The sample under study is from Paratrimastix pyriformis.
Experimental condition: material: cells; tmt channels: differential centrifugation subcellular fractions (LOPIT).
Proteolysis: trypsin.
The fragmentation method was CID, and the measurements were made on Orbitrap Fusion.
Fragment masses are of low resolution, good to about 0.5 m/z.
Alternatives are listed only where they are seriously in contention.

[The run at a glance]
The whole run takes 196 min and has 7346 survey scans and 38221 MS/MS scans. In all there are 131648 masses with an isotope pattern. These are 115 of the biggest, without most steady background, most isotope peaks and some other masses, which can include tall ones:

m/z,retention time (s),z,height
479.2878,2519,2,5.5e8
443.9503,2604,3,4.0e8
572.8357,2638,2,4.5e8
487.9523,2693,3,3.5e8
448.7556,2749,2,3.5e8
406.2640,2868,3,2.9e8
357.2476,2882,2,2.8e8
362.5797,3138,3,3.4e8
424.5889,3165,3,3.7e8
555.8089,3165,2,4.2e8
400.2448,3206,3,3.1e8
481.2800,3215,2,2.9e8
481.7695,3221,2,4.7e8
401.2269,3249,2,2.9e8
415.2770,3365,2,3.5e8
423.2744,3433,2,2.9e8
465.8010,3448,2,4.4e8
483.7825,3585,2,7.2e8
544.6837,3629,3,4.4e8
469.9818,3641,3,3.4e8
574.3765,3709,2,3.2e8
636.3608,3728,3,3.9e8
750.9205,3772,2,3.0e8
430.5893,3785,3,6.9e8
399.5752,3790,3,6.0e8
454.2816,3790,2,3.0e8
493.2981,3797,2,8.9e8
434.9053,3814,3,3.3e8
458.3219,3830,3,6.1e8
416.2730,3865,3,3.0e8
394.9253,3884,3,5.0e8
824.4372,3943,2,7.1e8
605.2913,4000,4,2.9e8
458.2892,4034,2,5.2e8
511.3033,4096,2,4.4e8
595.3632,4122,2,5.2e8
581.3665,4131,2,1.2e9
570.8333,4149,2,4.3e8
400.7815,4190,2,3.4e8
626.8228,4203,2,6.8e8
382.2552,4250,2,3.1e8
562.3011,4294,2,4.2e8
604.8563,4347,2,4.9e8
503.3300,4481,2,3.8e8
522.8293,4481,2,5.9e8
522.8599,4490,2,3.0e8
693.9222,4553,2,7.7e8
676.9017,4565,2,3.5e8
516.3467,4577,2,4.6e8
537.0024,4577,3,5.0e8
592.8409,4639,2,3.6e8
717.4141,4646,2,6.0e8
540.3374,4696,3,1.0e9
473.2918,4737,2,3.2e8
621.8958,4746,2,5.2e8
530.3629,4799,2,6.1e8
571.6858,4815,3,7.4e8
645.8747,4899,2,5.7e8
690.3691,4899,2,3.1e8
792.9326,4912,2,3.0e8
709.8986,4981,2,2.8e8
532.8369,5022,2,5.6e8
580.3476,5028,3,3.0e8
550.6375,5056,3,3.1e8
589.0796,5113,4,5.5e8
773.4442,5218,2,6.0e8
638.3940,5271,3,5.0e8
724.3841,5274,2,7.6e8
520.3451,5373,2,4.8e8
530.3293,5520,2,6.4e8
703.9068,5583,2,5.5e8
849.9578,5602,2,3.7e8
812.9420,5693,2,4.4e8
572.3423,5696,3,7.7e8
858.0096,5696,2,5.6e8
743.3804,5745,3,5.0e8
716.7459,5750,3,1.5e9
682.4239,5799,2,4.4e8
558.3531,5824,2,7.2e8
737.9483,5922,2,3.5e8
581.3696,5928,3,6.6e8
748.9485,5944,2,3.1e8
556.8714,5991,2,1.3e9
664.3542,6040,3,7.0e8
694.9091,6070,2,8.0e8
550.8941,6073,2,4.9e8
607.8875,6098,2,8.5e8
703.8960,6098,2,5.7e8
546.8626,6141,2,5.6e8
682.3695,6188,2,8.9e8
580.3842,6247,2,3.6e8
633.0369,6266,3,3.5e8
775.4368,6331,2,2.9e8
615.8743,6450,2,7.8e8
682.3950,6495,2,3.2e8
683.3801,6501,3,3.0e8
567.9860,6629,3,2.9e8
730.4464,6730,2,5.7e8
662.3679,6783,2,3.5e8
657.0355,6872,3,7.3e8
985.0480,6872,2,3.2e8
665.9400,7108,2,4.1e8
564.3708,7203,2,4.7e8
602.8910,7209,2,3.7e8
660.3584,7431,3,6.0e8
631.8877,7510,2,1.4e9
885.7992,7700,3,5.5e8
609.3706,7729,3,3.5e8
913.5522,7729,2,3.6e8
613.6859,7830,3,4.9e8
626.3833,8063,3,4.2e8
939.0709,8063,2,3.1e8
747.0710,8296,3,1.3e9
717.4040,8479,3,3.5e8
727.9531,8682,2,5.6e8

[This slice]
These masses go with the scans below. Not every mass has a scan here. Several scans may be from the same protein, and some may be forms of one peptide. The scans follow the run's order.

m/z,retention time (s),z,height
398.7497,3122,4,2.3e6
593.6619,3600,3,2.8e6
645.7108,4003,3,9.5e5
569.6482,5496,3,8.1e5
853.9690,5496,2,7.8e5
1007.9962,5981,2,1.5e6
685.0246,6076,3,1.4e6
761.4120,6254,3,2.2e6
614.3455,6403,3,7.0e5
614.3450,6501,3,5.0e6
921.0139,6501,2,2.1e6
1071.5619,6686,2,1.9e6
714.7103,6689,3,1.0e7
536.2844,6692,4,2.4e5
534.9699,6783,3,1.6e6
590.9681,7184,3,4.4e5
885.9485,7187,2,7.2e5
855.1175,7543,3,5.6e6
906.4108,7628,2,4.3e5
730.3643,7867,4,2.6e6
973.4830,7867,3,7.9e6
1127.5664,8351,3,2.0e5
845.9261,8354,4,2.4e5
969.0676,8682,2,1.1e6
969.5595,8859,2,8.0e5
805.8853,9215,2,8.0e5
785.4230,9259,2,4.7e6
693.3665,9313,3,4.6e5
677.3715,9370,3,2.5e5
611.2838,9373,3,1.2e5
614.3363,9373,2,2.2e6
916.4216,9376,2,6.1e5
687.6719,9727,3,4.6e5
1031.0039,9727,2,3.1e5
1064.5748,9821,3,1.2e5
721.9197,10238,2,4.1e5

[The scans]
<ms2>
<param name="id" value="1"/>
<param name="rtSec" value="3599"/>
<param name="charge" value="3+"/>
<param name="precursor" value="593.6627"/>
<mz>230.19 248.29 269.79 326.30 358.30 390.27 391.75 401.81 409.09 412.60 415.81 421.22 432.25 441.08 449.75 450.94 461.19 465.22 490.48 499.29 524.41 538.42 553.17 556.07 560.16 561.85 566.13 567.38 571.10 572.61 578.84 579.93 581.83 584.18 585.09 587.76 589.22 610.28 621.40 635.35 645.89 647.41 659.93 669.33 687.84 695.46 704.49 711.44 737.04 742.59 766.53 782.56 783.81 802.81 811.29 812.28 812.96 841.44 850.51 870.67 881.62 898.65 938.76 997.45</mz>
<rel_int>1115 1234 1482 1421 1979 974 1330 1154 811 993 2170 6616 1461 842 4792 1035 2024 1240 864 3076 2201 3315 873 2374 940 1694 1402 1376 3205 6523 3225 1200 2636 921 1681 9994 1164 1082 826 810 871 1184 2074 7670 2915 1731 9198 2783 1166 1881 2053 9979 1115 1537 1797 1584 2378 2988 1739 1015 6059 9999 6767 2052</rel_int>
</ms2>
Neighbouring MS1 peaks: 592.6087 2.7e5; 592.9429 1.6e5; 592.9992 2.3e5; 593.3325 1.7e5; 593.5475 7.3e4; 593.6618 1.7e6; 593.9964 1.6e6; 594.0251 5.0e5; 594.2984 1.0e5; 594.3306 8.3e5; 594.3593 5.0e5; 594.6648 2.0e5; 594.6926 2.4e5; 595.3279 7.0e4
Best match: [+229.1629]-QPTLLVGHDQATNR
Reliability: 99%
Protein: Translation initiation factor eIF2B subunit gamma (PAPYR_3727, A0ABQ8ULD3)
Peak assignments: 358.30 b1 | 390.27 y3 | 421.22 y7(2+) | 449.75 y8(2+) | 461.19 y4 | 499.29 y9(2+) | 538.42 b8(2+) | 556.07 y10(2+) | 587.76 precursor-H2O(3+) | 589.22 y5 | 659.93 b10(2+) | 669.33 b4 | 695.46 b11(2+) | 704.49 y6 | 711.44 y13(2+) | 782.56 b5 | 841.44 y7 | 881.62 b6 | 898.65 y8 | 938.76 b7 | 997.45 y9

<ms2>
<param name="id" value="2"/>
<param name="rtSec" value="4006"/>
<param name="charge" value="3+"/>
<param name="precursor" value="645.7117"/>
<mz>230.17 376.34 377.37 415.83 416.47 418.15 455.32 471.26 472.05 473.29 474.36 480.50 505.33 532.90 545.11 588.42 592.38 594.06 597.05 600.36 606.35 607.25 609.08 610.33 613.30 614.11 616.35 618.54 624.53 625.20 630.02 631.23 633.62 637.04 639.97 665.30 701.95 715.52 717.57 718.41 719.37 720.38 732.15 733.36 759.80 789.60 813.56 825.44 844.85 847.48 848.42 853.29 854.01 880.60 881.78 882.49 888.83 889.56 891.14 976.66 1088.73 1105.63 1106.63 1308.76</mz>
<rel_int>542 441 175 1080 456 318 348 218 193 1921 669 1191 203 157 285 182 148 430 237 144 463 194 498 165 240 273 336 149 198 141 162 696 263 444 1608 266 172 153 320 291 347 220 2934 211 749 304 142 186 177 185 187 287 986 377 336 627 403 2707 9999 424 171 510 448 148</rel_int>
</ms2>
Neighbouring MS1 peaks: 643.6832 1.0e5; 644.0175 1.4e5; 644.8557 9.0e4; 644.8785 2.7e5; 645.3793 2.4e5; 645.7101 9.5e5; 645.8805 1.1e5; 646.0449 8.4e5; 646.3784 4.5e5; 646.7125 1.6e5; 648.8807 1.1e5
Best match: [+229.1629]-GMSTIQEEK[+229.1629]PK[+229.1629]
Reliability: 99%
Protein: Small ribosomal subunit protein uS2 (PAPYR_6278, A0ABQ8UFG5)
Peak assignments: 376.34 y1 | 418.15 b2 | 455.32 y2-H2O | 473.29 y2 | 474.36 y2 isotope | 505.33 b3 | 606.35 b4 | 607.25 b4 isotope | 609.08 y6(2+) | 639.97 precursor-H2O(3+) | 719.37 b5 | 732.15 b9(2+) | 759.80 y9(2+) | 847.48 b6 | 976.66 b7 | 1088.73 y5 | 1105.63 b8 | 1106.63 b8 isotope

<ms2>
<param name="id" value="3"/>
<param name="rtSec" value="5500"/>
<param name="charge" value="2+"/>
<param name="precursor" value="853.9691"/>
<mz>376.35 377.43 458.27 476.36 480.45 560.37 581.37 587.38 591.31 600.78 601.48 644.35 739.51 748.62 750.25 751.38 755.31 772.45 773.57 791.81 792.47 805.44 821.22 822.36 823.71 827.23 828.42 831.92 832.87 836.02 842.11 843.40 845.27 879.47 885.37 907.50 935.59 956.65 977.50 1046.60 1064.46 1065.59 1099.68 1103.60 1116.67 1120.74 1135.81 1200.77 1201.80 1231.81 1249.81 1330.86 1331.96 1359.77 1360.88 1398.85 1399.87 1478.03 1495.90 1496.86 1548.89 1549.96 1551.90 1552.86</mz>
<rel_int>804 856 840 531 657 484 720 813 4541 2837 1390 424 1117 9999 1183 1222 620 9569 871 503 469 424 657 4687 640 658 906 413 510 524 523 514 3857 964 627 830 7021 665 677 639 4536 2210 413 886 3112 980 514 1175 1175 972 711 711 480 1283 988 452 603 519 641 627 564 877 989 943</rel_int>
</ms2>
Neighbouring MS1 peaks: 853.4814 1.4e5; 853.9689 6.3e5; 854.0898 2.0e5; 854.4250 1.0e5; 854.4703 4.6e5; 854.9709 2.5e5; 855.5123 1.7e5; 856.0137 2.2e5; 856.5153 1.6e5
Best match: [+229.1629]-FVDC[+57.0215]AIPANNK[+229.1629]
Reliability: 99%
Protein: Small ribosomal subunit protein uS2 (PAPYR_6278, A0ABQ8UFG5)
Peak assignments: 376.35 y1 | 377.43 b1 | 458.27 b2-H2O | 476.36 b2 | 587.38 y3-NH3 | 591.31 b3 | 751.38 b4 | 772.45 y5 | 773.57 y5 isotope | 822.36 b5 | 845.27 precursor-H2O(2+) | 907.50 a6 | 935.59 b6 | 956.65 y7 | 1099.68 y8-NH3 | 1103.60 b8 | 1116.67 y8 | 1231.81 y9 | 1330.86 y10 | 1331.96 y10 isotope

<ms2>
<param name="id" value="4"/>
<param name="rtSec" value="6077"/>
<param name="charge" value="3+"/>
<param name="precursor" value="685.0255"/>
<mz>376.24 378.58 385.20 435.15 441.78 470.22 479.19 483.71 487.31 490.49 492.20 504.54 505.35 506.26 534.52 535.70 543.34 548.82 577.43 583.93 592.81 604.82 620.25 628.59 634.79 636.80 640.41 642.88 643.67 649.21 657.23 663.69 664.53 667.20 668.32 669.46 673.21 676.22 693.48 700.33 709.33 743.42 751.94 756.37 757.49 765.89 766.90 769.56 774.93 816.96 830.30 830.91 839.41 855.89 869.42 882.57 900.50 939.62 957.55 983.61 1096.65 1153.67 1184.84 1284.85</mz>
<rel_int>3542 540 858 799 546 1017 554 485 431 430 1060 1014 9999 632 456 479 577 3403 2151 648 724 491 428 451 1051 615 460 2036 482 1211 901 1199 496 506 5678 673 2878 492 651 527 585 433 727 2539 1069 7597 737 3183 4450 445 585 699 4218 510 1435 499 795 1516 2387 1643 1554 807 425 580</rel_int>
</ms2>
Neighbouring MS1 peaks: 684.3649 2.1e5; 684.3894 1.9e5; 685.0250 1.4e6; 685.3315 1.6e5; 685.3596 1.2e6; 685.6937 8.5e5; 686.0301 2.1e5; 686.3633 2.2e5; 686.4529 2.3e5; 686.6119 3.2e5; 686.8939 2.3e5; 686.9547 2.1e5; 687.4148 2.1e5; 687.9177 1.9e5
Best match: RDDGVNVINIGMTYEK[+229.1629]
Reliability: 99%
Protein: Small ribosomal subunit protein uS2 (PAPYR_6278, A0ABQ8UFG5)
Peak assignments: 376.24 y1 | 385.20 y4(2+) | 435.15 b8(2+) | 487.31 y2-H2O | 492.20 b9(2+) | 505.35 y2 | 506.26 y2 isotope | 543.34 b5 | 548.82 b10(2+) | 577.43 b11(2+) | 592.81 y8(2+) | 642.88 b12(2+) | 649.21 y9(2+) | 657.23 b6 | 668.32 y3 | 669.46 y3 isotope | 693.48 b13(2+) | 756.37 b7 | 757.49 b7 isotope | 765.89 b14-H2O(2+) | 769.56 y4 | 774.93 b14(2+) | 839.41 b15(2+) | 869.42 b8 | 900.50 y5 | 939.62 y6-H2O | 957.55 y6 | 983.61 b9 | 1096.65 b10 | 1153.67 b11 | 1284.85 b12

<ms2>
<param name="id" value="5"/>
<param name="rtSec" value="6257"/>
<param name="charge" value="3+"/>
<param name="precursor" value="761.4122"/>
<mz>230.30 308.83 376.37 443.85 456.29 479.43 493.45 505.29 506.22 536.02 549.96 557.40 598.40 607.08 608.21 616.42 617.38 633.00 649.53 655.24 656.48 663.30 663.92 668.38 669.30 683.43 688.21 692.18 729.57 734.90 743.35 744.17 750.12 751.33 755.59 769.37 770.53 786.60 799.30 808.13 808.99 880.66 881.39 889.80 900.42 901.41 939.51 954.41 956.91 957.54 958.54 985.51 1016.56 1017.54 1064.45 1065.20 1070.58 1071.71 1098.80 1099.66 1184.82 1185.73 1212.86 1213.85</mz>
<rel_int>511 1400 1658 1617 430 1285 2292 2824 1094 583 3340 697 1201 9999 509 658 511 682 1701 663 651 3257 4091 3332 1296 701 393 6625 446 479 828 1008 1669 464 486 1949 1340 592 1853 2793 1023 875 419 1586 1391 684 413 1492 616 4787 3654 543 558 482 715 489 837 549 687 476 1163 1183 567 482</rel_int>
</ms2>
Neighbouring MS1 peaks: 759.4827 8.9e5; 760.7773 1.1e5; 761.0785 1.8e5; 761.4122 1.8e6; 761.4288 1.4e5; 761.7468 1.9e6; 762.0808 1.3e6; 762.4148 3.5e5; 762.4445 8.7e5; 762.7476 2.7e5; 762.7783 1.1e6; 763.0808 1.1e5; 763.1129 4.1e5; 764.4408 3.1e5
Compared with scan 4, this peptide measures about 229.16 Da heavier. The peaks in common include that scan's y1, y2, y3, y4, y5, y6 and y9(2+). Moved by the same mass, divided by the ion's charge: that scan's b7 to 985.51, b8(2+) to 549.96, b9(2+) to 607.08, b10(2+) to 663.30, b11(2+) to 692.18.
Best match: [+229.1629]-RDDGVNVINIGMTYEK[+229.1629]
Reliability: 99%
Protein: Small ribosomal subunit protein uS2 (PAPYR_6278, A0ABQ8UFG5)
Peak assignments: 308.83 b3(2+) | 376.37 y1 | 443.85 b6(2+) | 479.43 y6(2+) | 493.45 b7(2+) | 505.29 y2 | 506.22 y2 isotope | 549.96 b8(2+) | 607.08 b9(2+) | 616.42 b3 | 649.53 y9(2+) | 663.30 b10(2+) | 668.38 y3 | 669.30 y3 isotope | 692.18 b11(2+) | 769.37 y4 | 808.13 b13(2+) | 880.66 b14-H2O(2+) | 889.80 b14(2+) | 900.42 y5 | 901.41 y5 isotope | 939.51 y6-H2O | 954.41 b15(2+) | 957.54 y6 | 958.54 y6 isotope | 985.51 b7 | 1070.58 y7 | 1071.71 y7 isotope

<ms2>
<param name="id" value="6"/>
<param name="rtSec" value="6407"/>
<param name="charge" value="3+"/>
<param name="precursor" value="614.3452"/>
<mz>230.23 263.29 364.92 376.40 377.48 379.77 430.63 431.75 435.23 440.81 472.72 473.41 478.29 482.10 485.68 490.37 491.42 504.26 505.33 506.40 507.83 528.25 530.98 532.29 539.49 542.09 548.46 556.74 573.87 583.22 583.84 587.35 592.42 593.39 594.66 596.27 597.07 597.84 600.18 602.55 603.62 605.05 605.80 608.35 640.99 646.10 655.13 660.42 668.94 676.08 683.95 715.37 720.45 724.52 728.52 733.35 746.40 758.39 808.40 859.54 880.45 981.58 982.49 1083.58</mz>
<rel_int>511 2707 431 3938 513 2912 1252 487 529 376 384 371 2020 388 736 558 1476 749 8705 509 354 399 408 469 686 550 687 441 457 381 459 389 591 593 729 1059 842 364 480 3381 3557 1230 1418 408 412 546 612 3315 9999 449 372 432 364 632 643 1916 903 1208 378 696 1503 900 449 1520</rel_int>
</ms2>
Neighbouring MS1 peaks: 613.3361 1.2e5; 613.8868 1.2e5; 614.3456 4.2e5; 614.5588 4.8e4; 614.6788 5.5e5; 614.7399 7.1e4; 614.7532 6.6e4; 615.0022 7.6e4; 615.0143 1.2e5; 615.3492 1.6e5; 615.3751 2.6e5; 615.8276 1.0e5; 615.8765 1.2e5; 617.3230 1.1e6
Best match: [+229.1629]-FTPGTFTNQIQ[+0.9840]K[+229.1629]
Reliability: 98%
Protein: Small ribosomal subunit protein uS2 (PAPYR_6278, A0ABQ8UFG5)
Peak assignments: 376.40 y1 | 377.48 y1 isotope | 430.63 y5(2+) | 440.81 b6(2+) | 478.29 b2 | 491.42 b7(2+) | 505.33 y2 | 506.40 y2 isotope | 548.46 b8(2+) | 596.27 y8-H2O(2+) | 603.62 b9-H2O(2+) | 605.80 y8(2+) | 668.94 b10(2+) | 715.37 b5-H2O | 733.35 b5 or b11(2+) | 746.40 y4 | 880.45 b6 | 981.58 b7 | 982.49 b7 isotope

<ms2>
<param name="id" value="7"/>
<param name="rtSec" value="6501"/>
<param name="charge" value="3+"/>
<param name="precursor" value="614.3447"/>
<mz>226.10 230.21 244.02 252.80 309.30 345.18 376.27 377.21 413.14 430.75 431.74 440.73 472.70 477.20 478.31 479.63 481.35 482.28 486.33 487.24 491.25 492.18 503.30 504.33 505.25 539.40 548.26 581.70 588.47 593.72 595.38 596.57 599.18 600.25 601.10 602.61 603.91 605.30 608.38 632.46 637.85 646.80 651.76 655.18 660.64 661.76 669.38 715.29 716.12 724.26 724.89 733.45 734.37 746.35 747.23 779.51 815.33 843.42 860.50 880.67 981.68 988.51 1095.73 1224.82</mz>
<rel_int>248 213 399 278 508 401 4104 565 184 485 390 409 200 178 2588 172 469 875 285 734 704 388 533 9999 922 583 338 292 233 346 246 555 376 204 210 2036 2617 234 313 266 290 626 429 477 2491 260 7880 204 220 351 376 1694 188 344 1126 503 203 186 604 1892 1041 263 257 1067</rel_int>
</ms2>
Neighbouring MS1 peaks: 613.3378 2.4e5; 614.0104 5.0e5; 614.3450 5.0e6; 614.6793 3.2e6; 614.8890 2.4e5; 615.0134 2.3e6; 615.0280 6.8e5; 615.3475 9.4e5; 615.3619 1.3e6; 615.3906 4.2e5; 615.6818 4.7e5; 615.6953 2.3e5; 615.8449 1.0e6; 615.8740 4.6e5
The same precursor as scan 6, but 2 min later. A modification may sit on another residue here, which would move the fragments between the two sites. The peaks in common include that scan's b6, b6(2+), b7, b7(2+), b8(2+), b10(2+), y1 and y5(2+).
Best match: [+229.1629]-FTPGTFTNQ[+0.9840]IQK[+229.1629]
Reliability: 98%
Protein: Small ribosomal subunit protein uS2 (PAPYR_6278, A0ABQ8UFG5)
Peak assignments: 252.80 y2(2+) | 309.30 y3(2+) | 376.27 y1 | 430.75 y5(2+) | 440.73 b6(2+) | 478.31 b2 | 481.35 y6(2+) | 482.28 b7-H2O(2+) | 486.33 y2-H2O | 491.25 b7(2+) | 504.33 y2 | 505.25 y2 isotope | 548.26 b8(2+) | 603.91 b9-H2O(2+) | 605.30 y8(2+) | 632.46 b4 | 660.64 b10-H2O(2+) | 669.38 b10(2+) | 733.45 b5 or b11(2+) | 860.50 y5 | 880.67 b6 | 981.68 b7 | 1095.73 b8 | 1224.82 b9

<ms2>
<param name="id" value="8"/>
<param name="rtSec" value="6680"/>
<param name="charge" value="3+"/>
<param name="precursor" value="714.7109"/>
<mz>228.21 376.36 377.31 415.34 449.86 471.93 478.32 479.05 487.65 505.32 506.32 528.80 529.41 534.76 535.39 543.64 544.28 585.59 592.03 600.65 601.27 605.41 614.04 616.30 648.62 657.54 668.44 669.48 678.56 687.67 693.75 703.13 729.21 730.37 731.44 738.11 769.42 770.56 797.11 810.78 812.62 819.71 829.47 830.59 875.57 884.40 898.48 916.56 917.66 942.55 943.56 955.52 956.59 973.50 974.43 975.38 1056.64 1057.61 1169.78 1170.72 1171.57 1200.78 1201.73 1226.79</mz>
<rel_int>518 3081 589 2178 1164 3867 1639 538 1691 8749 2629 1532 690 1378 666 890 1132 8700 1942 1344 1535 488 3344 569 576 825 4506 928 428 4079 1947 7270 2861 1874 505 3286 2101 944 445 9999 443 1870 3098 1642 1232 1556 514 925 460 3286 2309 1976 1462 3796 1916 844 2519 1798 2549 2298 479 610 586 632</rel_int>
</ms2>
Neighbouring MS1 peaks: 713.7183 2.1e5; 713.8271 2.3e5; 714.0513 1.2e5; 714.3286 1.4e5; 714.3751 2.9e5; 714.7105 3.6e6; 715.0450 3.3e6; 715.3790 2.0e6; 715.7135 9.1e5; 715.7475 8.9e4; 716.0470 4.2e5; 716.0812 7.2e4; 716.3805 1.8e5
Compared with scan 4, this peptide measures about 89.06 Da heavier. The peaks in common include scan 4's y1, y2, y3 and y4. Moved by the same mass, divided by the ion's charge: scan 4's b12(2+) to 687.67 (b11(2+) here), b13(2+) to 738.11 (b12(2+) here), b14(2+) to 819.71 (b13(2+) here), b15(2+) to 884.40 (b14(2+) here).
Best match: [+229.1629]-DDGVNVINIGM[+15.9949]TYEK[+229.1629]
Reliability: 99%
Protein: Small ribosomal subunit protein uS2 (PAPYR_6278, A0ABQ8UFG5)
Peak assignments: 376.36 y1 | 377.31 y1 isotope | 415.34 b6(2+) | 471.93 b7(2+) | 505.32 y2 | 506.32 y2 isotope | 528.80 b8(2+) | 544.28 y7(2+) | 585.59 b9(2+) | 592.03 y8-H2O(2+) | 601.27 y8(2+) | 614.04 b10(2+) | 616.30 b4 | 648.62 y9-H2O(2+) | 657.54 y9(2+) | 668.44 y3 | 669.48 y3 isotope | 678.56 b11-H2O(2+) | 687.67 b11(2+) | 738.11 b12(2+) | 769.42 y4 | 770.56 y4 isotope | 810.78 b13-H2O(2+) | 819.71 b13(2+) | 829.47 b6 | 830.59 b6 isotope | 884.40 b14(2+) | 898.48 y5-H2O | 916.56 y5 | 917.66 y5 isotope | 942.55 b7 | 943.56 b7 isotope | 955.52 y6-H2O | 956.59 y6-H2O isotope | 973.50 y6 | 974.43 y6 isotope | 1056.64 b8 | 1057.61 b8 isotope | 1169.78 b9 | 1170.72 b9 isotope | 1200.78 y8 | 1226.79 b10

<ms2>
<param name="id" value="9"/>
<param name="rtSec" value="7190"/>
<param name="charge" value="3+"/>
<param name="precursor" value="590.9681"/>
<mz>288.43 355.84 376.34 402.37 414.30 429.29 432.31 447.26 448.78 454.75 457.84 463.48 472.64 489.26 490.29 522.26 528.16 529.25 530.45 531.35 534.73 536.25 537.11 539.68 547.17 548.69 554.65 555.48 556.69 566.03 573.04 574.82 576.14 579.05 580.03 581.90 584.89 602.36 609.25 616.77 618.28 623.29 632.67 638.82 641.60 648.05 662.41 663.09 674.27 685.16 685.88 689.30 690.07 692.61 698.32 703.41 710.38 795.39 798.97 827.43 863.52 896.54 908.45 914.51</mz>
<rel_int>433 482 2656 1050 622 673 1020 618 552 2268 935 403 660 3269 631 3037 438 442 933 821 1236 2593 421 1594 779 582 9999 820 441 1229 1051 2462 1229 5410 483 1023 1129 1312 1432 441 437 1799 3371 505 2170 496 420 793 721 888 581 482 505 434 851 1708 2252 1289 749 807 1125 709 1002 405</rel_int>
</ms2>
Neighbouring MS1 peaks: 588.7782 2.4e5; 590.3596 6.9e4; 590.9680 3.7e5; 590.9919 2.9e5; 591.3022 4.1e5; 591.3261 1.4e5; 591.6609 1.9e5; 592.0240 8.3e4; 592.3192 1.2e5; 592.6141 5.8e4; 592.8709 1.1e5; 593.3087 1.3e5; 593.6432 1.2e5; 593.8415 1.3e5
Best match: [+229.1629]-ESSDFLC[+57.0215]TLSNIR
Reliability: 99%
Protein: Small ribosomal subunit protein uS2 (PAPYR_6278, A0ABQ8UFG5)
Peak assignments: 402.37 y3 | 432.31 y7(2+) | 454.75 b6(2+) | 489.26 y4 | 490.29 y4 isotope | 534.73 b7(2+) | 602.36 y5 | 703.41 y6 | 795.39 b5 | 798.97 b12(2+) | 863.52 y7 | 908.45 b6

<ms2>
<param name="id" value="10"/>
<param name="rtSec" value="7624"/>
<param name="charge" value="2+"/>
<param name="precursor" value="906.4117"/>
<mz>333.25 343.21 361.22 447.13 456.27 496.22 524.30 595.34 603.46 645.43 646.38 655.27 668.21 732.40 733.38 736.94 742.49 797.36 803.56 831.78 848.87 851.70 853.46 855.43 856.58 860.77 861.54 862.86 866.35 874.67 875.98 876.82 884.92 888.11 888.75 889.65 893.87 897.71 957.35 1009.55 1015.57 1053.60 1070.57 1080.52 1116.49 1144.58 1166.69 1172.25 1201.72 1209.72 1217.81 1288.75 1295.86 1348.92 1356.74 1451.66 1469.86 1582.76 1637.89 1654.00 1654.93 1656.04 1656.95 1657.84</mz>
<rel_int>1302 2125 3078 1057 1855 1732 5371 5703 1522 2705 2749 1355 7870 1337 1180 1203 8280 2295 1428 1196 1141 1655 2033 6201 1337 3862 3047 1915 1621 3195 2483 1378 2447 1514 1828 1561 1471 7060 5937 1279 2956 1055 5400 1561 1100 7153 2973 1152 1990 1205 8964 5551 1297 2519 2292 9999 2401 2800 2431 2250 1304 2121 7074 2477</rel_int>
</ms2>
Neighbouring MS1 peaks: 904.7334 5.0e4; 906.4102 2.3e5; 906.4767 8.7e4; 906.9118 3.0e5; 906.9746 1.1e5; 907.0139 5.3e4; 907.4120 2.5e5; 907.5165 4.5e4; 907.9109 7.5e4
Best match: [+229.1629]-MYAFLC[+57.0215]EGFC[+57.0215]ER
Reliability: 99%
Protein: Translation initiation factor eIF2B subunit gamma (PAPYR_3727, A0ABQ8ULD3)
Peak assignments: 333.25 a1 | 361.22 b1 | 447.13 y3-NH3 | 496.22 a2 | 524.30 b2 | 595.34 b3 | 668.21 y5 | 742.49 b4 | 797.36 y6 | 855.43 b5 | 856.58 b5 isotope | 897.71 precursor-H2O(2+) | 957.35 y7 | 1015.57 b6 | 1070.57 y8 | 1144.58 b7 | 1201.72 b8 | 1217.81 y9 | 1288.75 y10 | 1348.92 b9 | 1451.66 y11 | 1637.89 b11

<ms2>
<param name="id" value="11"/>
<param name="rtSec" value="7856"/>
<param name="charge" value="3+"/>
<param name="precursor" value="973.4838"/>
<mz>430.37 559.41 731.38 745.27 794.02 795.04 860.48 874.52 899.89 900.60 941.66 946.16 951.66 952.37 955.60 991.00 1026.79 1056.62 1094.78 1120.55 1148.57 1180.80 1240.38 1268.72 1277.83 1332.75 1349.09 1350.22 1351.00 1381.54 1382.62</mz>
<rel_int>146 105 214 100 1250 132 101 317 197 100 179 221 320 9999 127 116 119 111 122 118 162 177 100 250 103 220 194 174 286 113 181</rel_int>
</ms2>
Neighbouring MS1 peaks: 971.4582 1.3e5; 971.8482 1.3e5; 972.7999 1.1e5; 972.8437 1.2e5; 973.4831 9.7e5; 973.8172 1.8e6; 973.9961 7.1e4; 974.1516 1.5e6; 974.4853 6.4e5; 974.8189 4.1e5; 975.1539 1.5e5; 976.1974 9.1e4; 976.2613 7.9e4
Best match: [+229.1629]-AEEWEVM[+15.9949]PDLFFYREPEEK[+229.1629]
Reliability: 90%
Protein: Small ribosomal subunit protein uS2 (PAPYR_6278, A0ABQ8UFG5)
Peak assignments: 731.38 y4 | 794.02 y10(2+) | 874.52 b5 | 952.37 b13(2+) | 1332.75 b9

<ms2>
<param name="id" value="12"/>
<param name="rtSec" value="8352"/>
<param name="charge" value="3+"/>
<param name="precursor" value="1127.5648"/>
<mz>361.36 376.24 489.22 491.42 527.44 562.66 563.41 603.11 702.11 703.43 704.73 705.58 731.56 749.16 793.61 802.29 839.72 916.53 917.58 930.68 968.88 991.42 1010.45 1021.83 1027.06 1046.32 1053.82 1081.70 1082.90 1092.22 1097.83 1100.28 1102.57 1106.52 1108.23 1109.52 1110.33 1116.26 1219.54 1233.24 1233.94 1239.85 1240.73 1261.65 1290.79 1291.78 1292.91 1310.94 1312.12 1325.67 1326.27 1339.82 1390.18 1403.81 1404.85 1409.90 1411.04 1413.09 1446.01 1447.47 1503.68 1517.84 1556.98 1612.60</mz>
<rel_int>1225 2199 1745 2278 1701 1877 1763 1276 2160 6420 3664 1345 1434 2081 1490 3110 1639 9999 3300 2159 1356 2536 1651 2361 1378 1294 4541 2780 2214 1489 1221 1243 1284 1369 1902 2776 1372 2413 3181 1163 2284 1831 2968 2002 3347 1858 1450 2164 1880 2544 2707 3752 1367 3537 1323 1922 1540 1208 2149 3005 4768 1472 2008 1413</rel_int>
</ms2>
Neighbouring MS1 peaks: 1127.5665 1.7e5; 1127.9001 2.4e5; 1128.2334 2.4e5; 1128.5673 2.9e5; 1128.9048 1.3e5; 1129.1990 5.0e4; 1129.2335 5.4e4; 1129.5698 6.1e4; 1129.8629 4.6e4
Best match: [+229.1629]-FNPDVQC[+57.0215]EAINC[+57.0215]FFVADAHGQEILK[+229.1629]
Reliability: 99%
Protein: tRNA threonylcarbamoyladenosine dehydratase 2 (PAPYR_2834, A0ABQ8UP67)
Peak assignments: 376.24 y1 | 489.22 y2 | 491.42 b2 | 527.44 y7(2+) | 703.43 b4 | 731.56 y4 | 802.29 b5 | 839.72 b12(2+) | 916.53 y6 | 917.58 y6 isotope | 930.68 b6 | 1027.06 b15-H2O(2+) | 1046.32 y16(2+) | 1053.82 y7 | 1081.70 y17(2+) | 1219.54 b8 | 1233.24 b19(2+) | 1239.85 y9 | 1261.65 b20(2+) | 1310.94 y10 | 1312.12 y10 isotope | 1325.67 b21(2+) | 1339.82 y21(2+) | 1390.18 b22(2+) | 1403.81 b10 | 1404.85 b10 isotope | 1409.90 y11 | 1411.04 y11 isotope | 1446.01 y23(2+) | 1503.68 b24(2+) | 1517.84 b11 | 1556.98 y12

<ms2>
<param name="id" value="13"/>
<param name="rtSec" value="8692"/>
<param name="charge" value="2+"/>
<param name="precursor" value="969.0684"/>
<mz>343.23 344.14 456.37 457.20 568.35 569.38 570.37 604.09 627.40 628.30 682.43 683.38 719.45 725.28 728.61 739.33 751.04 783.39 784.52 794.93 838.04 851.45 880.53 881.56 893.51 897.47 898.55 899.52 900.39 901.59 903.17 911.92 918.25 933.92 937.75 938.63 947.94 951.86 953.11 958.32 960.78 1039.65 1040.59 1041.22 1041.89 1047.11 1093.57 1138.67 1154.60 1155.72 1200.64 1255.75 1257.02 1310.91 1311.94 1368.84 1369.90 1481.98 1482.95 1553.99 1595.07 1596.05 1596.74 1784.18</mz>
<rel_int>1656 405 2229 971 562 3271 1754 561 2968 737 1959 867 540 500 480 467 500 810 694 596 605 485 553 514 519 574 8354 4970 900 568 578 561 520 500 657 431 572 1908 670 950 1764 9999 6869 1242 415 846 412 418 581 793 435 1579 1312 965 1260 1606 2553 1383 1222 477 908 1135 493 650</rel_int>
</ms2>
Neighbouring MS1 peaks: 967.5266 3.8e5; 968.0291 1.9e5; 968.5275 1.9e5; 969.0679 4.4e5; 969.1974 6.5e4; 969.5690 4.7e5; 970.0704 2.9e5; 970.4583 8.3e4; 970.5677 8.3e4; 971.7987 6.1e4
Best match: [+229.1629]-LLILTDPLSDNQPIR
Reliability: 99%
Protein: Small ribosomal subunit protein uS2 (PAPYR_6278, A0ABQ8UFG5)
Peak assignments: 343.23 b1 | 456.37 b2 | 569.38 b3 | 627.40 y5 | 628.30 y5 isotope | 682.43 b4 | 683.38 b4 isotope | 725.28 y6-NH3 | 783.39 b5 | 880.53 b6-H2O | 898.55 b6 | 899.52 b6 isotope | 1039.65 y9 | 1040.59 y9 isotope | 1154.60 y10 | 1255.75 y11 | 1310.91 b10 | 1368.84 y12 | 1481.98 y13 | 1482.95 y13 isotope | 1595.07 y14

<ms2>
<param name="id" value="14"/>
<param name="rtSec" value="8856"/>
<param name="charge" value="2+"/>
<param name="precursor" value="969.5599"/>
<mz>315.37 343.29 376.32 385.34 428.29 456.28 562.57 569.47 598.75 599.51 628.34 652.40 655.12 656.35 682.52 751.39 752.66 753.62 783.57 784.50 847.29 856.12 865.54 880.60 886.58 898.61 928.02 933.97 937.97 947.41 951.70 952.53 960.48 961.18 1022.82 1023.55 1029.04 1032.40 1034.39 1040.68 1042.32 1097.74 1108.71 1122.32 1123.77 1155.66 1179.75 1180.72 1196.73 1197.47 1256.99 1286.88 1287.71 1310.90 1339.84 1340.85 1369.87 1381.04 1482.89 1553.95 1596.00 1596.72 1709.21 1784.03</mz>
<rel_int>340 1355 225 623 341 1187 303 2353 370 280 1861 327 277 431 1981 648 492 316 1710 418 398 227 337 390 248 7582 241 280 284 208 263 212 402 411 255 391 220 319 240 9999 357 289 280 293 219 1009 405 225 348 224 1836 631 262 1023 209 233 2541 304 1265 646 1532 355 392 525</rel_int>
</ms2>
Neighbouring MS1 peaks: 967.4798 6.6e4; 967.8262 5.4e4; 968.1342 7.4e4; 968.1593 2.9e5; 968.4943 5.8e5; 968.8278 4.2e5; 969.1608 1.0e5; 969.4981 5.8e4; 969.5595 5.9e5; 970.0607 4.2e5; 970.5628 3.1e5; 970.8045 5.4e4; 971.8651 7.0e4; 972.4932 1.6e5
Relative to scan 13, the neutral mass is about 0.98 Da heavier. Shared peaks include that scan's b1, b2, b3, b4, b5, b6 and b10.
Best match: [+229.1629]-LLILTDPLSDNQ[+0.9840]PIR
Reliability: 75%
Competing matches: [+229.1629]-LLILTDPLSDN[+0.9840]QPIR - 25%
Too few site-determining ions to place the modification firmly.
Protein: Small ribosomal subunit protein uS2 (PAPYR_6278, A0ABQ8UFG5)
Peak assignments for the first candidate: 315.37 a1 | 343.29 b1 | 385.34 y3 | 428.29 a2 | 456.28 b2 | 569.47 b3 | 628.34 y5 | 682.52 b4 | 783.57 b5 | 784.50 b5 isotope | 880.60 b6-H2O | 898.61 b6 | 1023.55 y9-NH3 | 1040.68 y9 | 1108.71 b8 | 1155.66 y10 | 1256.99 y11 | 1310.90 b10 | 1369.87 y12 | 1482.89 y13 | 1553.95 b12 | 1596.00 y14

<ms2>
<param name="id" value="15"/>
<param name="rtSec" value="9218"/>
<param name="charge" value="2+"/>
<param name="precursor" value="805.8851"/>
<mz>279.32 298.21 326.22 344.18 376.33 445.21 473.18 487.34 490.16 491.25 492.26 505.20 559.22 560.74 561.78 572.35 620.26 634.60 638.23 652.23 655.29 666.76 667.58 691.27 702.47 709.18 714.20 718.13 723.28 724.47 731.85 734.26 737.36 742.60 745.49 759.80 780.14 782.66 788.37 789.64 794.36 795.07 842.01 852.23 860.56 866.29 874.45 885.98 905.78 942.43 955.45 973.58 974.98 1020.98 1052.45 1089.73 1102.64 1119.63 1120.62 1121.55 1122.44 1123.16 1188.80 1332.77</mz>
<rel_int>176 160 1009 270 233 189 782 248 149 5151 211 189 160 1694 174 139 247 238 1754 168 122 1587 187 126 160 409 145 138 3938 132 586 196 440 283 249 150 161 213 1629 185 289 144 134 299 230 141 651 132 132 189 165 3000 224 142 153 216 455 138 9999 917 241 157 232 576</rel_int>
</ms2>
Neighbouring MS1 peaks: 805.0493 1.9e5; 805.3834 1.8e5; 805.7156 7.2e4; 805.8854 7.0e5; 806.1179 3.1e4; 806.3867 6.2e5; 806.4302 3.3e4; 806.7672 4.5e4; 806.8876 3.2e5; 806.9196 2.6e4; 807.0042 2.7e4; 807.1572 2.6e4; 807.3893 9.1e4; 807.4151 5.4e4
Best match: [+229.1629]-AEEWEVM[+15.9949]PDLF
Reliability: 99%
Protein: Small ribosomal subunit protein uS2 (PAPYR_6278, A0ABQ8UFG5)
Peak assignments: 376.33 y3-H2O | 473.18 y4-H2O | 491.25 y4 | 492.26 y4 isotope | 620.26 y5-H2O | 638.23 y5 | 737.36 y6 | 745.49 b4 | 874.45 b5 | 973.58 b6 | 1102.64 b7-H2O | 1120.62 b7 | 1121.55 b7 isotope | 1332.77 b9

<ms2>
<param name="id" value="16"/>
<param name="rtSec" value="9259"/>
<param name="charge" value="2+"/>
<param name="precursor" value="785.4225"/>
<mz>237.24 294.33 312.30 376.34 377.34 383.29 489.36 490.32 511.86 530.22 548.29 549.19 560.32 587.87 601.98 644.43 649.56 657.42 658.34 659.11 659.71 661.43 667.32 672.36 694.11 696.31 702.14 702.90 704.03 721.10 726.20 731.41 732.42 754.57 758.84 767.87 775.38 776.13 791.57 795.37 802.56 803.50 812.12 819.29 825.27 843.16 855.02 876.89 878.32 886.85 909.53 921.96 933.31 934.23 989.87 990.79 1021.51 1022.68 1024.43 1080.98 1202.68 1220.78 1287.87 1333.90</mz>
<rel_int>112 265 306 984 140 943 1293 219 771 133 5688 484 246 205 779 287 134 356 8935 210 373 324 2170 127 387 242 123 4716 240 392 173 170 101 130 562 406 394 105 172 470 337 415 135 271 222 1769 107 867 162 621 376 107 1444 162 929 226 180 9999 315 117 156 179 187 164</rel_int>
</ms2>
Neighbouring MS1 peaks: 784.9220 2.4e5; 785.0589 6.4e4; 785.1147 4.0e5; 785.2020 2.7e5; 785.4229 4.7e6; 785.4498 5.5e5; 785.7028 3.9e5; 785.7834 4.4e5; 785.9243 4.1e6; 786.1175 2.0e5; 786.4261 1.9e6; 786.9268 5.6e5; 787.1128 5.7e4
Best match: [+229.1629]-ESSYVNIPTIAF
Reliability: 99%
Protein: Small ribosomal subunit protein uS2 (PAPYR_6278, A0ABQ8UFG5)
Peak assignments: 548.29 y5 | 549.19 y5 isotope | 661.43 y6 | 696.31 b4 | 775.38 y7 | 795.37 b5 | 909.53 b6 | 1022.68 b7

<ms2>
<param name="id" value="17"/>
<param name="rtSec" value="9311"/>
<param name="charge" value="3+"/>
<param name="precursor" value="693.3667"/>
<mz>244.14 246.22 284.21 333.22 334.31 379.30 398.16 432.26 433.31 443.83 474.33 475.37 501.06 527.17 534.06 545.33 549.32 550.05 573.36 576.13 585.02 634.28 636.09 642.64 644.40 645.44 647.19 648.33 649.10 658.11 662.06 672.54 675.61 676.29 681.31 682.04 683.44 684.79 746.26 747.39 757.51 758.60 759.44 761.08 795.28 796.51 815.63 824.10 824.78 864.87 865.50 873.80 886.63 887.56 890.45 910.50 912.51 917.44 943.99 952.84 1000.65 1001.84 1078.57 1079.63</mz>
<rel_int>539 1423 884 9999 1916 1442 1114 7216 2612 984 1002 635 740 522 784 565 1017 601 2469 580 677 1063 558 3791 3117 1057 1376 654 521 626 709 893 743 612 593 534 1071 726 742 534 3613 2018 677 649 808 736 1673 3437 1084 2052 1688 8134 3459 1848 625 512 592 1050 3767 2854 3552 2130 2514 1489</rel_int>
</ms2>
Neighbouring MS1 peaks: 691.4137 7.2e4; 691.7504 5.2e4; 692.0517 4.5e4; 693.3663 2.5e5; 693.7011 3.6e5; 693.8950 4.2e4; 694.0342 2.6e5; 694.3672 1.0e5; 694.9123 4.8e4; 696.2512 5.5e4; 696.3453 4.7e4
Best match: [+229.1629]-MIVAIENPADVC[+47.9847]IVSAR
Reliability: 75%
Protein: Small ribosomal subunit protein uS2 (PAPYR_6278, A0ABQ8UFG5), if the peptide is right
Peak assignments: 246.22 y2 | 333.22 y3 | 379.30 b5(2+) | 398.16 y7(2+) | 432.26 y4 | 433.31 y4 isotope | 443.83 b6(2+) | 474.33 b2 | 545.33 y5 | 549.32 b8(2+) | 573.36 b3 | 585.02 b9(2+) | 642.64 b10(2+) | 644.40 b4 | 645.44 b4 isotope | 757.51 b5 | 758.60 b5 isotope | 824.10 b13(2+) | 873.80 b14(2+) | 886.63 b6 | 887.56 b6 isotope | 910.50 y8 | 917.44 b15(2+) | 952.84 b16(2+) | 1000.65 b7 | 1001.84 b7 isotope | 1078.57 y10 | 1079.63 y10 isotope

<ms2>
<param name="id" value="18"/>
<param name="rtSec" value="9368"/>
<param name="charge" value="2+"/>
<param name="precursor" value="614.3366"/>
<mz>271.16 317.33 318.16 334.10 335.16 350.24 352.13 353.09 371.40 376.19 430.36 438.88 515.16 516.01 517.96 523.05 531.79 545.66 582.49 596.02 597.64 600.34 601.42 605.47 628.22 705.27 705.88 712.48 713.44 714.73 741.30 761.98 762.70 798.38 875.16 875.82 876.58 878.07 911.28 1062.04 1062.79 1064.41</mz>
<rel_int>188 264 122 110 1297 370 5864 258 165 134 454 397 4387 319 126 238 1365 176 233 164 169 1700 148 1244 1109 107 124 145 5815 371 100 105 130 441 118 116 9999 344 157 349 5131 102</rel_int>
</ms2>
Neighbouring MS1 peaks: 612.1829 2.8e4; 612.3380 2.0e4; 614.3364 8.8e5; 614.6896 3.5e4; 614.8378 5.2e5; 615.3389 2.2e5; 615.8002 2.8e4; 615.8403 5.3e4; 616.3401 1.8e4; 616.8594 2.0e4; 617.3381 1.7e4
Best match: [+229.1629]-SIGLLYWM[+15.9949]
Reliability: 99%
Protein: Small ribosomal subunit protein uS2 (PAPYR_6278, A0ABQ8UFG5)
Peak assignments: 317.33 b1 | 335.16 y2-NH3 | 352.13 y2 | 353.09 y2 isotope | 430.36 b2 | 515.16 y3 | 516.01 y3 isotope | 582.49 b4-H2O | 600.34 b4 | 601.42 b4 isotope | 605.47 precursor-H2O(2+) | 628.22 y4 | 713.44 b5 | 798.38 y6 | 876.58 b6 | 1062.79 b7

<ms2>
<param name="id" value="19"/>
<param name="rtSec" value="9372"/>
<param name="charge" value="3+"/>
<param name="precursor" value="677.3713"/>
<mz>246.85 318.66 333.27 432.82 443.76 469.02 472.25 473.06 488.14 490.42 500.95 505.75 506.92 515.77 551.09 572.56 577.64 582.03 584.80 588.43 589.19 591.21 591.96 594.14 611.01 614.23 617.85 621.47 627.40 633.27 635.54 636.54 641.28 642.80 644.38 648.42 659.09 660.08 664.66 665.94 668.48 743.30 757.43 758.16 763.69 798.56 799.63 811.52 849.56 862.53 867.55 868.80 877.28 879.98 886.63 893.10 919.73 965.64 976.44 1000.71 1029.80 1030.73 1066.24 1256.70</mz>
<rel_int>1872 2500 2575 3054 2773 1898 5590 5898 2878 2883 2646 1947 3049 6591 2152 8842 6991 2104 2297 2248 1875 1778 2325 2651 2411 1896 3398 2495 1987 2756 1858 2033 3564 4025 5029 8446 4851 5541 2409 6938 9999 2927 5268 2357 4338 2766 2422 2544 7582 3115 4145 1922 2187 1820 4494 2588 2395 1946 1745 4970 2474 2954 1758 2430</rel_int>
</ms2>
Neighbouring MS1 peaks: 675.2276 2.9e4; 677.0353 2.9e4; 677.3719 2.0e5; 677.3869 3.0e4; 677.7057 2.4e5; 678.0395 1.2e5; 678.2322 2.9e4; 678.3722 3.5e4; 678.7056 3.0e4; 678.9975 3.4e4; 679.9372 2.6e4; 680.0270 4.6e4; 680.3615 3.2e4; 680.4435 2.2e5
Best match: [+229.1629]-MIVAIENPADVCIVSAR
Reliability: 90%
Protein: Small ribosomal subunit protein uS2 (PAPYR_6278, A0ABQ8UFG5)
Peak assignments: 333.27 y3 | 515.77 y10(2+) | 584.80 b9(2+) | 642.80 b10(2+) | 644.38 b4 | 648.42 y6 | 757.43 b5 | 849.56 b14(2+) | 862.53 y8 | 886.63 b6 | 893.10 b15(2+) | 919.73 b16-H2O(2+) | 1000.71 b7 | 1030.73 y10 | 1256.70 y12-NH3

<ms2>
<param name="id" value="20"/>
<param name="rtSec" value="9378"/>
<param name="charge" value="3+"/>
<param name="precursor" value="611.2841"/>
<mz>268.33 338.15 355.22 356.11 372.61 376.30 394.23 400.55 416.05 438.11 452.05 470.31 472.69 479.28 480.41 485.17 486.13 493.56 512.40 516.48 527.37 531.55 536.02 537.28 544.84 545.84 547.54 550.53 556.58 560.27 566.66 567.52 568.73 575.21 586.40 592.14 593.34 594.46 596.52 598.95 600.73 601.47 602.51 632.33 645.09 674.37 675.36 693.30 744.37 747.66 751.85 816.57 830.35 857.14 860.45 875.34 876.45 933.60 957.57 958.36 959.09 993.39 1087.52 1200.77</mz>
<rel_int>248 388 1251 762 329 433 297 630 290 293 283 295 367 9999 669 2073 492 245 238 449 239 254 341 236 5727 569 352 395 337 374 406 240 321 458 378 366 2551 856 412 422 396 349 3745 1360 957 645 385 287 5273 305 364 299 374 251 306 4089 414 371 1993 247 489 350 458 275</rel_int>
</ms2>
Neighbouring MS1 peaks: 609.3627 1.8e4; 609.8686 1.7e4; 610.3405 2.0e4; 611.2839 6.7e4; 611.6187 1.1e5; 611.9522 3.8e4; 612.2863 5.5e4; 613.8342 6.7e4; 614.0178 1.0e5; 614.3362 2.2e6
Best match: AEEWEVMPDLFFYR
Reliability: 99%
Protein: Small ribosomal subunit protein uS2 (PAPYR_6278, A0ABQ8UFG5)
Peak assignments: 338.15 y2 | 479.28 y7(2+) | 485.17 y3 | 486.13 y3 isotope | 544.84 y8(2+) | 632.33 y4 | 645.09 b5 | 744.37 b6 | 751.85 y11(2+) | 816.57 y12(2+) | 860.45 y6 | 875.34 b7 | 876.45 b7 isotope | 957.57 y7 | 1087.52 b9

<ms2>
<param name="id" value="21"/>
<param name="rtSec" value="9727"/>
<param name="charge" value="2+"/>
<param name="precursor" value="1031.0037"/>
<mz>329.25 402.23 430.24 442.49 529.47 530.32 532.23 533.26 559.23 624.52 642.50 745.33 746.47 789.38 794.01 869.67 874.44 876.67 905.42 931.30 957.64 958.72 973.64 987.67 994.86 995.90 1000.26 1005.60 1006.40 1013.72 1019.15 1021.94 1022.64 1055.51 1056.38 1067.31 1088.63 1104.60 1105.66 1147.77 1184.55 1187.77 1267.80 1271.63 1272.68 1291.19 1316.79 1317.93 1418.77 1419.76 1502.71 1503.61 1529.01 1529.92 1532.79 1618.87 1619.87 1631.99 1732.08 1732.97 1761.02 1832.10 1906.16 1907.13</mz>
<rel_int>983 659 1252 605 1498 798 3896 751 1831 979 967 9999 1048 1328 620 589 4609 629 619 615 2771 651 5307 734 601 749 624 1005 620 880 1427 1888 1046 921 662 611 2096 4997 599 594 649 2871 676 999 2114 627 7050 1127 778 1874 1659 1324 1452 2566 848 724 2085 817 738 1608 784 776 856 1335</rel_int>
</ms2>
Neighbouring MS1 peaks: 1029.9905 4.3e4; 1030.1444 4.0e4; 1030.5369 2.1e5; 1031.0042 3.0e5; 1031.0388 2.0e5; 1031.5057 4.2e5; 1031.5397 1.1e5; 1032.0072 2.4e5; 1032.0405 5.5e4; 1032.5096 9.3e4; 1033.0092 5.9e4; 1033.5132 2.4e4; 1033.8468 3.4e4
Compared with scan 20, this peptide measures about 229.16 Da heavier. The peaks in common include that scan's y7. Shifted by that mass: that scan's b5 to 874.44, b6 to 973.64, b7 to 1104.60.
Best match: [+229.1629]-AEEWEVMPDLFFYR
Reliability: 99%
Protein: Small ribosomal subunit protein uS2 (PAPYR_6278, A0ABQ8UFG5)
Peak assignments: 402.23 a2 | 430.24 b2 | 559.23 b3 | 745.33 y5 or b4 | 874.44 b5 | 957.64 y7 | 958.72 y7 isotope | 973.64 b6 | 1021.94 precursor-H2O(2+) | 1088.63 y8 | 1104.60 b7 | 1105.66 b7 isotope | 1187.77 y9 | 1316.79 y10 | 1317.93 y10 isotope | 1502.71 y11 | 1503.61 y11 isotope | 1631.99 y12 | 1761.02 y13

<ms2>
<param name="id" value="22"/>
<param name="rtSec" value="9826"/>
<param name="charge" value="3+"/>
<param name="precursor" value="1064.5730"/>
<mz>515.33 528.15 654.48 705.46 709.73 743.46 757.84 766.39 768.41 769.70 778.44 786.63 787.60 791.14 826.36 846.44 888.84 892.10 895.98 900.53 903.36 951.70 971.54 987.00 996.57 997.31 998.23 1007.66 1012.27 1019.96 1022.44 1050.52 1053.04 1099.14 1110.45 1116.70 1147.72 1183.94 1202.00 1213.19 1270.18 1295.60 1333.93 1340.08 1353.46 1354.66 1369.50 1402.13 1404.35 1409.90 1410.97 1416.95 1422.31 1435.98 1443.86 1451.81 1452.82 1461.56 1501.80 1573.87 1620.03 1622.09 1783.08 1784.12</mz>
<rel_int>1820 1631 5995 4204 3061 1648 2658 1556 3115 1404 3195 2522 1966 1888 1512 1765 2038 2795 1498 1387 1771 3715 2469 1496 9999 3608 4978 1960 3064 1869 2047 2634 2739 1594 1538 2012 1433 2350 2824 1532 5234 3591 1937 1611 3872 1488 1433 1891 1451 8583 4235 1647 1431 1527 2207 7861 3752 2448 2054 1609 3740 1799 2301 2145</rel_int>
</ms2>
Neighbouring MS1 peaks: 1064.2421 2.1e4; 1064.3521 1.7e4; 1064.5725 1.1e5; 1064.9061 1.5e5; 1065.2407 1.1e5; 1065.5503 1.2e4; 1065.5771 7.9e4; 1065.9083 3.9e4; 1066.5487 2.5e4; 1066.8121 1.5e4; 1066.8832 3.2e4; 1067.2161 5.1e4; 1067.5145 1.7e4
Best match: [+229.1629]-VDLDAGPVPFSSSAPIPLSC[+57.0215]IANPATLPR
Reliability: 90%
Protein: Serine/threonine-protein phosphatase (PAPYR_3750, A0ABQ8UTG4)
Peak assignments: 654.48 y6 | 705.46 y13(2+) | 743.46 b5 | 768.41 y7 | 846.44 y16(2+) | 892.10 b16(2+) | 996.57 b8 | 997.31 b18(2+) | 1050.52 y20(2+) | 1404.35 b26(2+) | 1409.90 y13 | 1410.97 y13 isotope | 1451.81 b27-H2O(2+) | 1501.80 b13 | 1620.03 y15 | 1783.08 b16 | 1784.12 b16 isotope

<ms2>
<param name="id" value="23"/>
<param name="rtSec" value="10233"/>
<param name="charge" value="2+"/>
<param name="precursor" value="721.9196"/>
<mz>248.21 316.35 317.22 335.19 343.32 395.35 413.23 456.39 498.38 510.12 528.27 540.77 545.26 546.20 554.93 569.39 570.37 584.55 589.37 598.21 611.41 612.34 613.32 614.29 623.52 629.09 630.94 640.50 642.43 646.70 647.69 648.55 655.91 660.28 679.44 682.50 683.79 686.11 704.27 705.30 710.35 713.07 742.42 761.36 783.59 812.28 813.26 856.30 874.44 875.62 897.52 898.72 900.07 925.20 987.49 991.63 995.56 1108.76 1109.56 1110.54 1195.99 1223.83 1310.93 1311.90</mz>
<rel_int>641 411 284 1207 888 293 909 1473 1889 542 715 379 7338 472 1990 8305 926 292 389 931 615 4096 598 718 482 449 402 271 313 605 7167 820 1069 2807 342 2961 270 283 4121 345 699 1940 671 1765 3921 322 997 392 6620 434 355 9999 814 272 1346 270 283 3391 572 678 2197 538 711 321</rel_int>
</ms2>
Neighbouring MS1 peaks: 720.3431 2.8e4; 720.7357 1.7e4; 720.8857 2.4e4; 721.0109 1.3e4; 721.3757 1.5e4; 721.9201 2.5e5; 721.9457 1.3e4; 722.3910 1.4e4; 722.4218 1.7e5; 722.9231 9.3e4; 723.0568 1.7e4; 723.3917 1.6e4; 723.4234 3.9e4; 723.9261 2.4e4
Relative to scan 13, the neutral mass is about 494.30 Da lighter. The peaks in common include that scan's b1, b2, b3, b4, b5, b6 and b10. Shifted by that mass: that scan's y9 to 545.26 (y5 here), y10 to 660.28 (y6 here), y11 to 761.36 (y7 here), y12 to 874.44 (y8 here), y13 to 987.49 (y9 here).
Best match: [+229.1629]-LLILTDPLSDN
Reliability: 99%
Protein: Small ribosomal subunit protein uS2 (PAPYR_6278, A0ABQ8UFG5)
Peak assignments: 248.21 y2 | 335.19 y3 | 343.32 b1 | 456.39 b2 | 528.27 y5-NH3 | 545.26 y5 | 546.20 y5 isotope | 569.39 b3 | 570.37 b3 isotope | 642.43 y6-H2O | 660.28 y6 | 682.50 b4 | 713.07 precursor-H2O(2+) | 761.36 y7 | 783.59 b5 | 874.44 y8 | 875.62 y8 isotope | 898.72 b6 | 987.49 y9 | 995.56 b7 | 1108.76 b8 | 1109.56 b8 isotope | 1310.93 b10 | 1311.90 b10 isotope

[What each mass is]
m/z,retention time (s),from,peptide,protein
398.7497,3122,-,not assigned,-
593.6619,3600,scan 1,[+229.1629]-QPTLLVGHDQATNR,Translation initiation factor eIF2B subunit gamma (A0ABQ8ULD3)
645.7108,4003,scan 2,[+229.1629]-GMSTIQEEK[+229.1629]PK[+229.1629],Small ribosomal subunit protein uS2 (A0ABQ8UFG5)
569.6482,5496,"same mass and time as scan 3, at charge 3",[+229.1629]-FVDC[+57.0215]AIPANNK[+229.1629],Small ribosomal subunit protein uS2 (A0ABQ8UFG5)
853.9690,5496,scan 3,[+229.1629]-FVDC[+57.0215]AIPANNK[+229.1629],Small ribosomal subunit protein uS2 (A0ABQ8UFG5)
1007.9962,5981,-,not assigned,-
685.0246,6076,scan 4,RDDGVNVINIGMTYEK[+229.1629],Small ribosomal subunit protein uS2 (A0ABQ8UFG5)
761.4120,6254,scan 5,[+229.1629]-RDDGVNVINIGMTYEK[+229.1629],Small ribosomal subunit protein uS2 (A0ABQ8UFG5)
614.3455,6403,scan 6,[+229.1629]-FTPGTFTNQIQ[+0.9840]K[+229.1629],Small ribosomal subunit protein uS2 (A0ABQ8UFG5)
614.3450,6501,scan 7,[+229.1629]-FTPGTFTNQ[+0.9840]IQK[+229.1629],Small ribosomal subunit protein uS2 (A0ABQ8UFG5)
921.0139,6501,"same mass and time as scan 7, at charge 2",[+229.1629]-FTPGTFTNQ[+0.9840]IQK[+229.1629],Small ribosomal subunit protein uS2 (A0ABQ8UFG5)
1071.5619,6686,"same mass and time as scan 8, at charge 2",[+229.1629]-DDGVNVINIGM[+15.9949]TYEK[+229.1629],Small ribosomal subunit protein uS2 (A0ABQ8UFG5)
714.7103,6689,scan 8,[+229.1629]-DDGVNVINIGM[+15.9949]TYEK[+229.1629],Small ribosomal subunit protein uS2 (A0ABQ8UFG5)
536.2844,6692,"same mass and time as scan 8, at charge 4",[+229.1629]-DDGVNVINIGM[+15.9949]TYEK[+229.1629],Small ribosomal subunit protein uS2 (A0ABQ8UFG5)
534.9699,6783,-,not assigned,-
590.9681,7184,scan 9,[+229.1629]-ESSDFLC[+57.0215]TLSNIR,Small ribosomal subunit protein uS2 (A0ABQ8UFG5)
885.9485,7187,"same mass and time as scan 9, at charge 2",[+229.1629]-ESSDFLC[+57.0215]TLSNIR,Small ribosomal subunit protein uS2 (A0ABQ8UFG5)
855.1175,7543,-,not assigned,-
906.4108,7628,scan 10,[+229.1629]-MYAFLC[+57.0215]EGFC[+57.0215]ER,Translation initiation factor eIF2B subunit gamma (A0ABQ8ULD3)
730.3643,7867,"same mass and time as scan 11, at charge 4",[+229.1629]-AEEWEVM[+15.9949]PDLFFYREPEEK[+229.1629],Small ribosomal subunit protein uS2 (A0ABQ8UFG5)
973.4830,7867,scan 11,[+229.1629]-AEEWEVM[+15.9949]PDLFFYREPEEK[+229.1629],Small ribosomal subunit protein uS2 (A0ABQ8UFG5)
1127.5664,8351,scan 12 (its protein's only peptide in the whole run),[+229.1629]-FNPDVQC[+57.0215]EAINC[+57.0215]FFVADAHGQEILK[+229.1629],tRNA threonylcarbamoyladenosine dehydratase 2 (A0ABQ8UP67) (rests on one peptide)
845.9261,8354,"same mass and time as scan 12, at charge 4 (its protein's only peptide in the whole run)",[+229.1629]-FNPDVQC[+57.0215]EAINC[+57.0215]FFVADAHGQEILK[+229.1629],tRNA threonylcarbamoyladenosine dehydratase 2 (A0ABQ8UP67) (rests on one peptide)
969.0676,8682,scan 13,[+229.1629]-LLILTDPLSDNQPIR,Small ribosomal subunit protein uS2 (A0ABQ8UFG5)
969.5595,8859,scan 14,[+229.1629]-LLILTDPLSDNQ[+0.9840]PIR (site uncertain),Small ribosomal subunit protein uS2 (A0ABQ8UFG5)
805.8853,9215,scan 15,[+229.1629]-AEEWEVM[+15.9949]PDLF,Small ribosomal subunit protein uS2 (A0ABQ8UFG5)
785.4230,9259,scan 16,[+229.1629]-ESSYVNIPTIAF,Small ribosomal subunit protein uS2 (A0ABQ8UFG5)
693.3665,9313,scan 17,[+229.1629]-MIVAIENPADVC[+47.9847]IVSAR (uncertain),"Small ribosomal subunit protein uS2 (A0ABQ8UFG5), if the peptide is right"
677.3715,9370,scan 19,[+229.1629]-MIVAIENPADVCIVSAR,Small ribosomal subunit protein uS2 (A0ABQ8UFG5)
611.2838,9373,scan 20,AEEWEVMPDLFFYR,Small ribosomal subunit protein uS2 (A0ABQ8UFG5)
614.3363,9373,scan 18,[+229.1629]-SIGLLYWM[+15.9949],Small ribosomal subunit protein uS2 (A0ABQ8UFG5)
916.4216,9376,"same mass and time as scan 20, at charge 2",AEEWEVMPDLFFYR,Small ribosomal subunit protein uS2 (A0ABQ8UFG5)
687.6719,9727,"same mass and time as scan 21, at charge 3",[+229.1629]-AEEWEVMPDLFFYR,Small ribosomal subunit protein uS2 (A0ABQ8UFG5)
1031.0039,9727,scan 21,[+229.1629]-AEEWEVMPDLFFYR,Small ribosomal subunit protein uS2 (A0ABQ8UFG5)
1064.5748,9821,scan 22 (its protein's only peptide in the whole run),[+229.1629]-VDLDAGPVPFSSSAPIPLSC[+57.0215]IANPATLPR,Serine/threonine-protein phosphatase (A0ABQ8UTG4) (rests on one peptide)
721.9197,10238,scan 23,[+229.1629]-LLILTDPLSDN,Small ribosomal subunit protein uS2 (A0ABQ8UFG5)

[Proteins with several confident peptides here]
- Scans 1 and 10: 2 peptides of Translation initiation factor eIF2B subunit gamma (PAPYR_3727, A0ABQ8ULD3). These scans cover residues 161-174 and 494-505 of its 669 residues.
- Scans 2, 3, 4, 5, 6, 7, 8, 9, 11, 13, 14, 15, 16, 18, 19, 20, 21 and 23: 14 peptides of Small ribosomal subunit protein uS2 (PAPYR_6278, A0ABQ8UFG5). These scans cover residues 117-129, 308-318, 353-368, 375-391, 414-425, 432-458, 467-477, 481-488 and 503-521 of its 589 residues. Scan 17 may belong here too.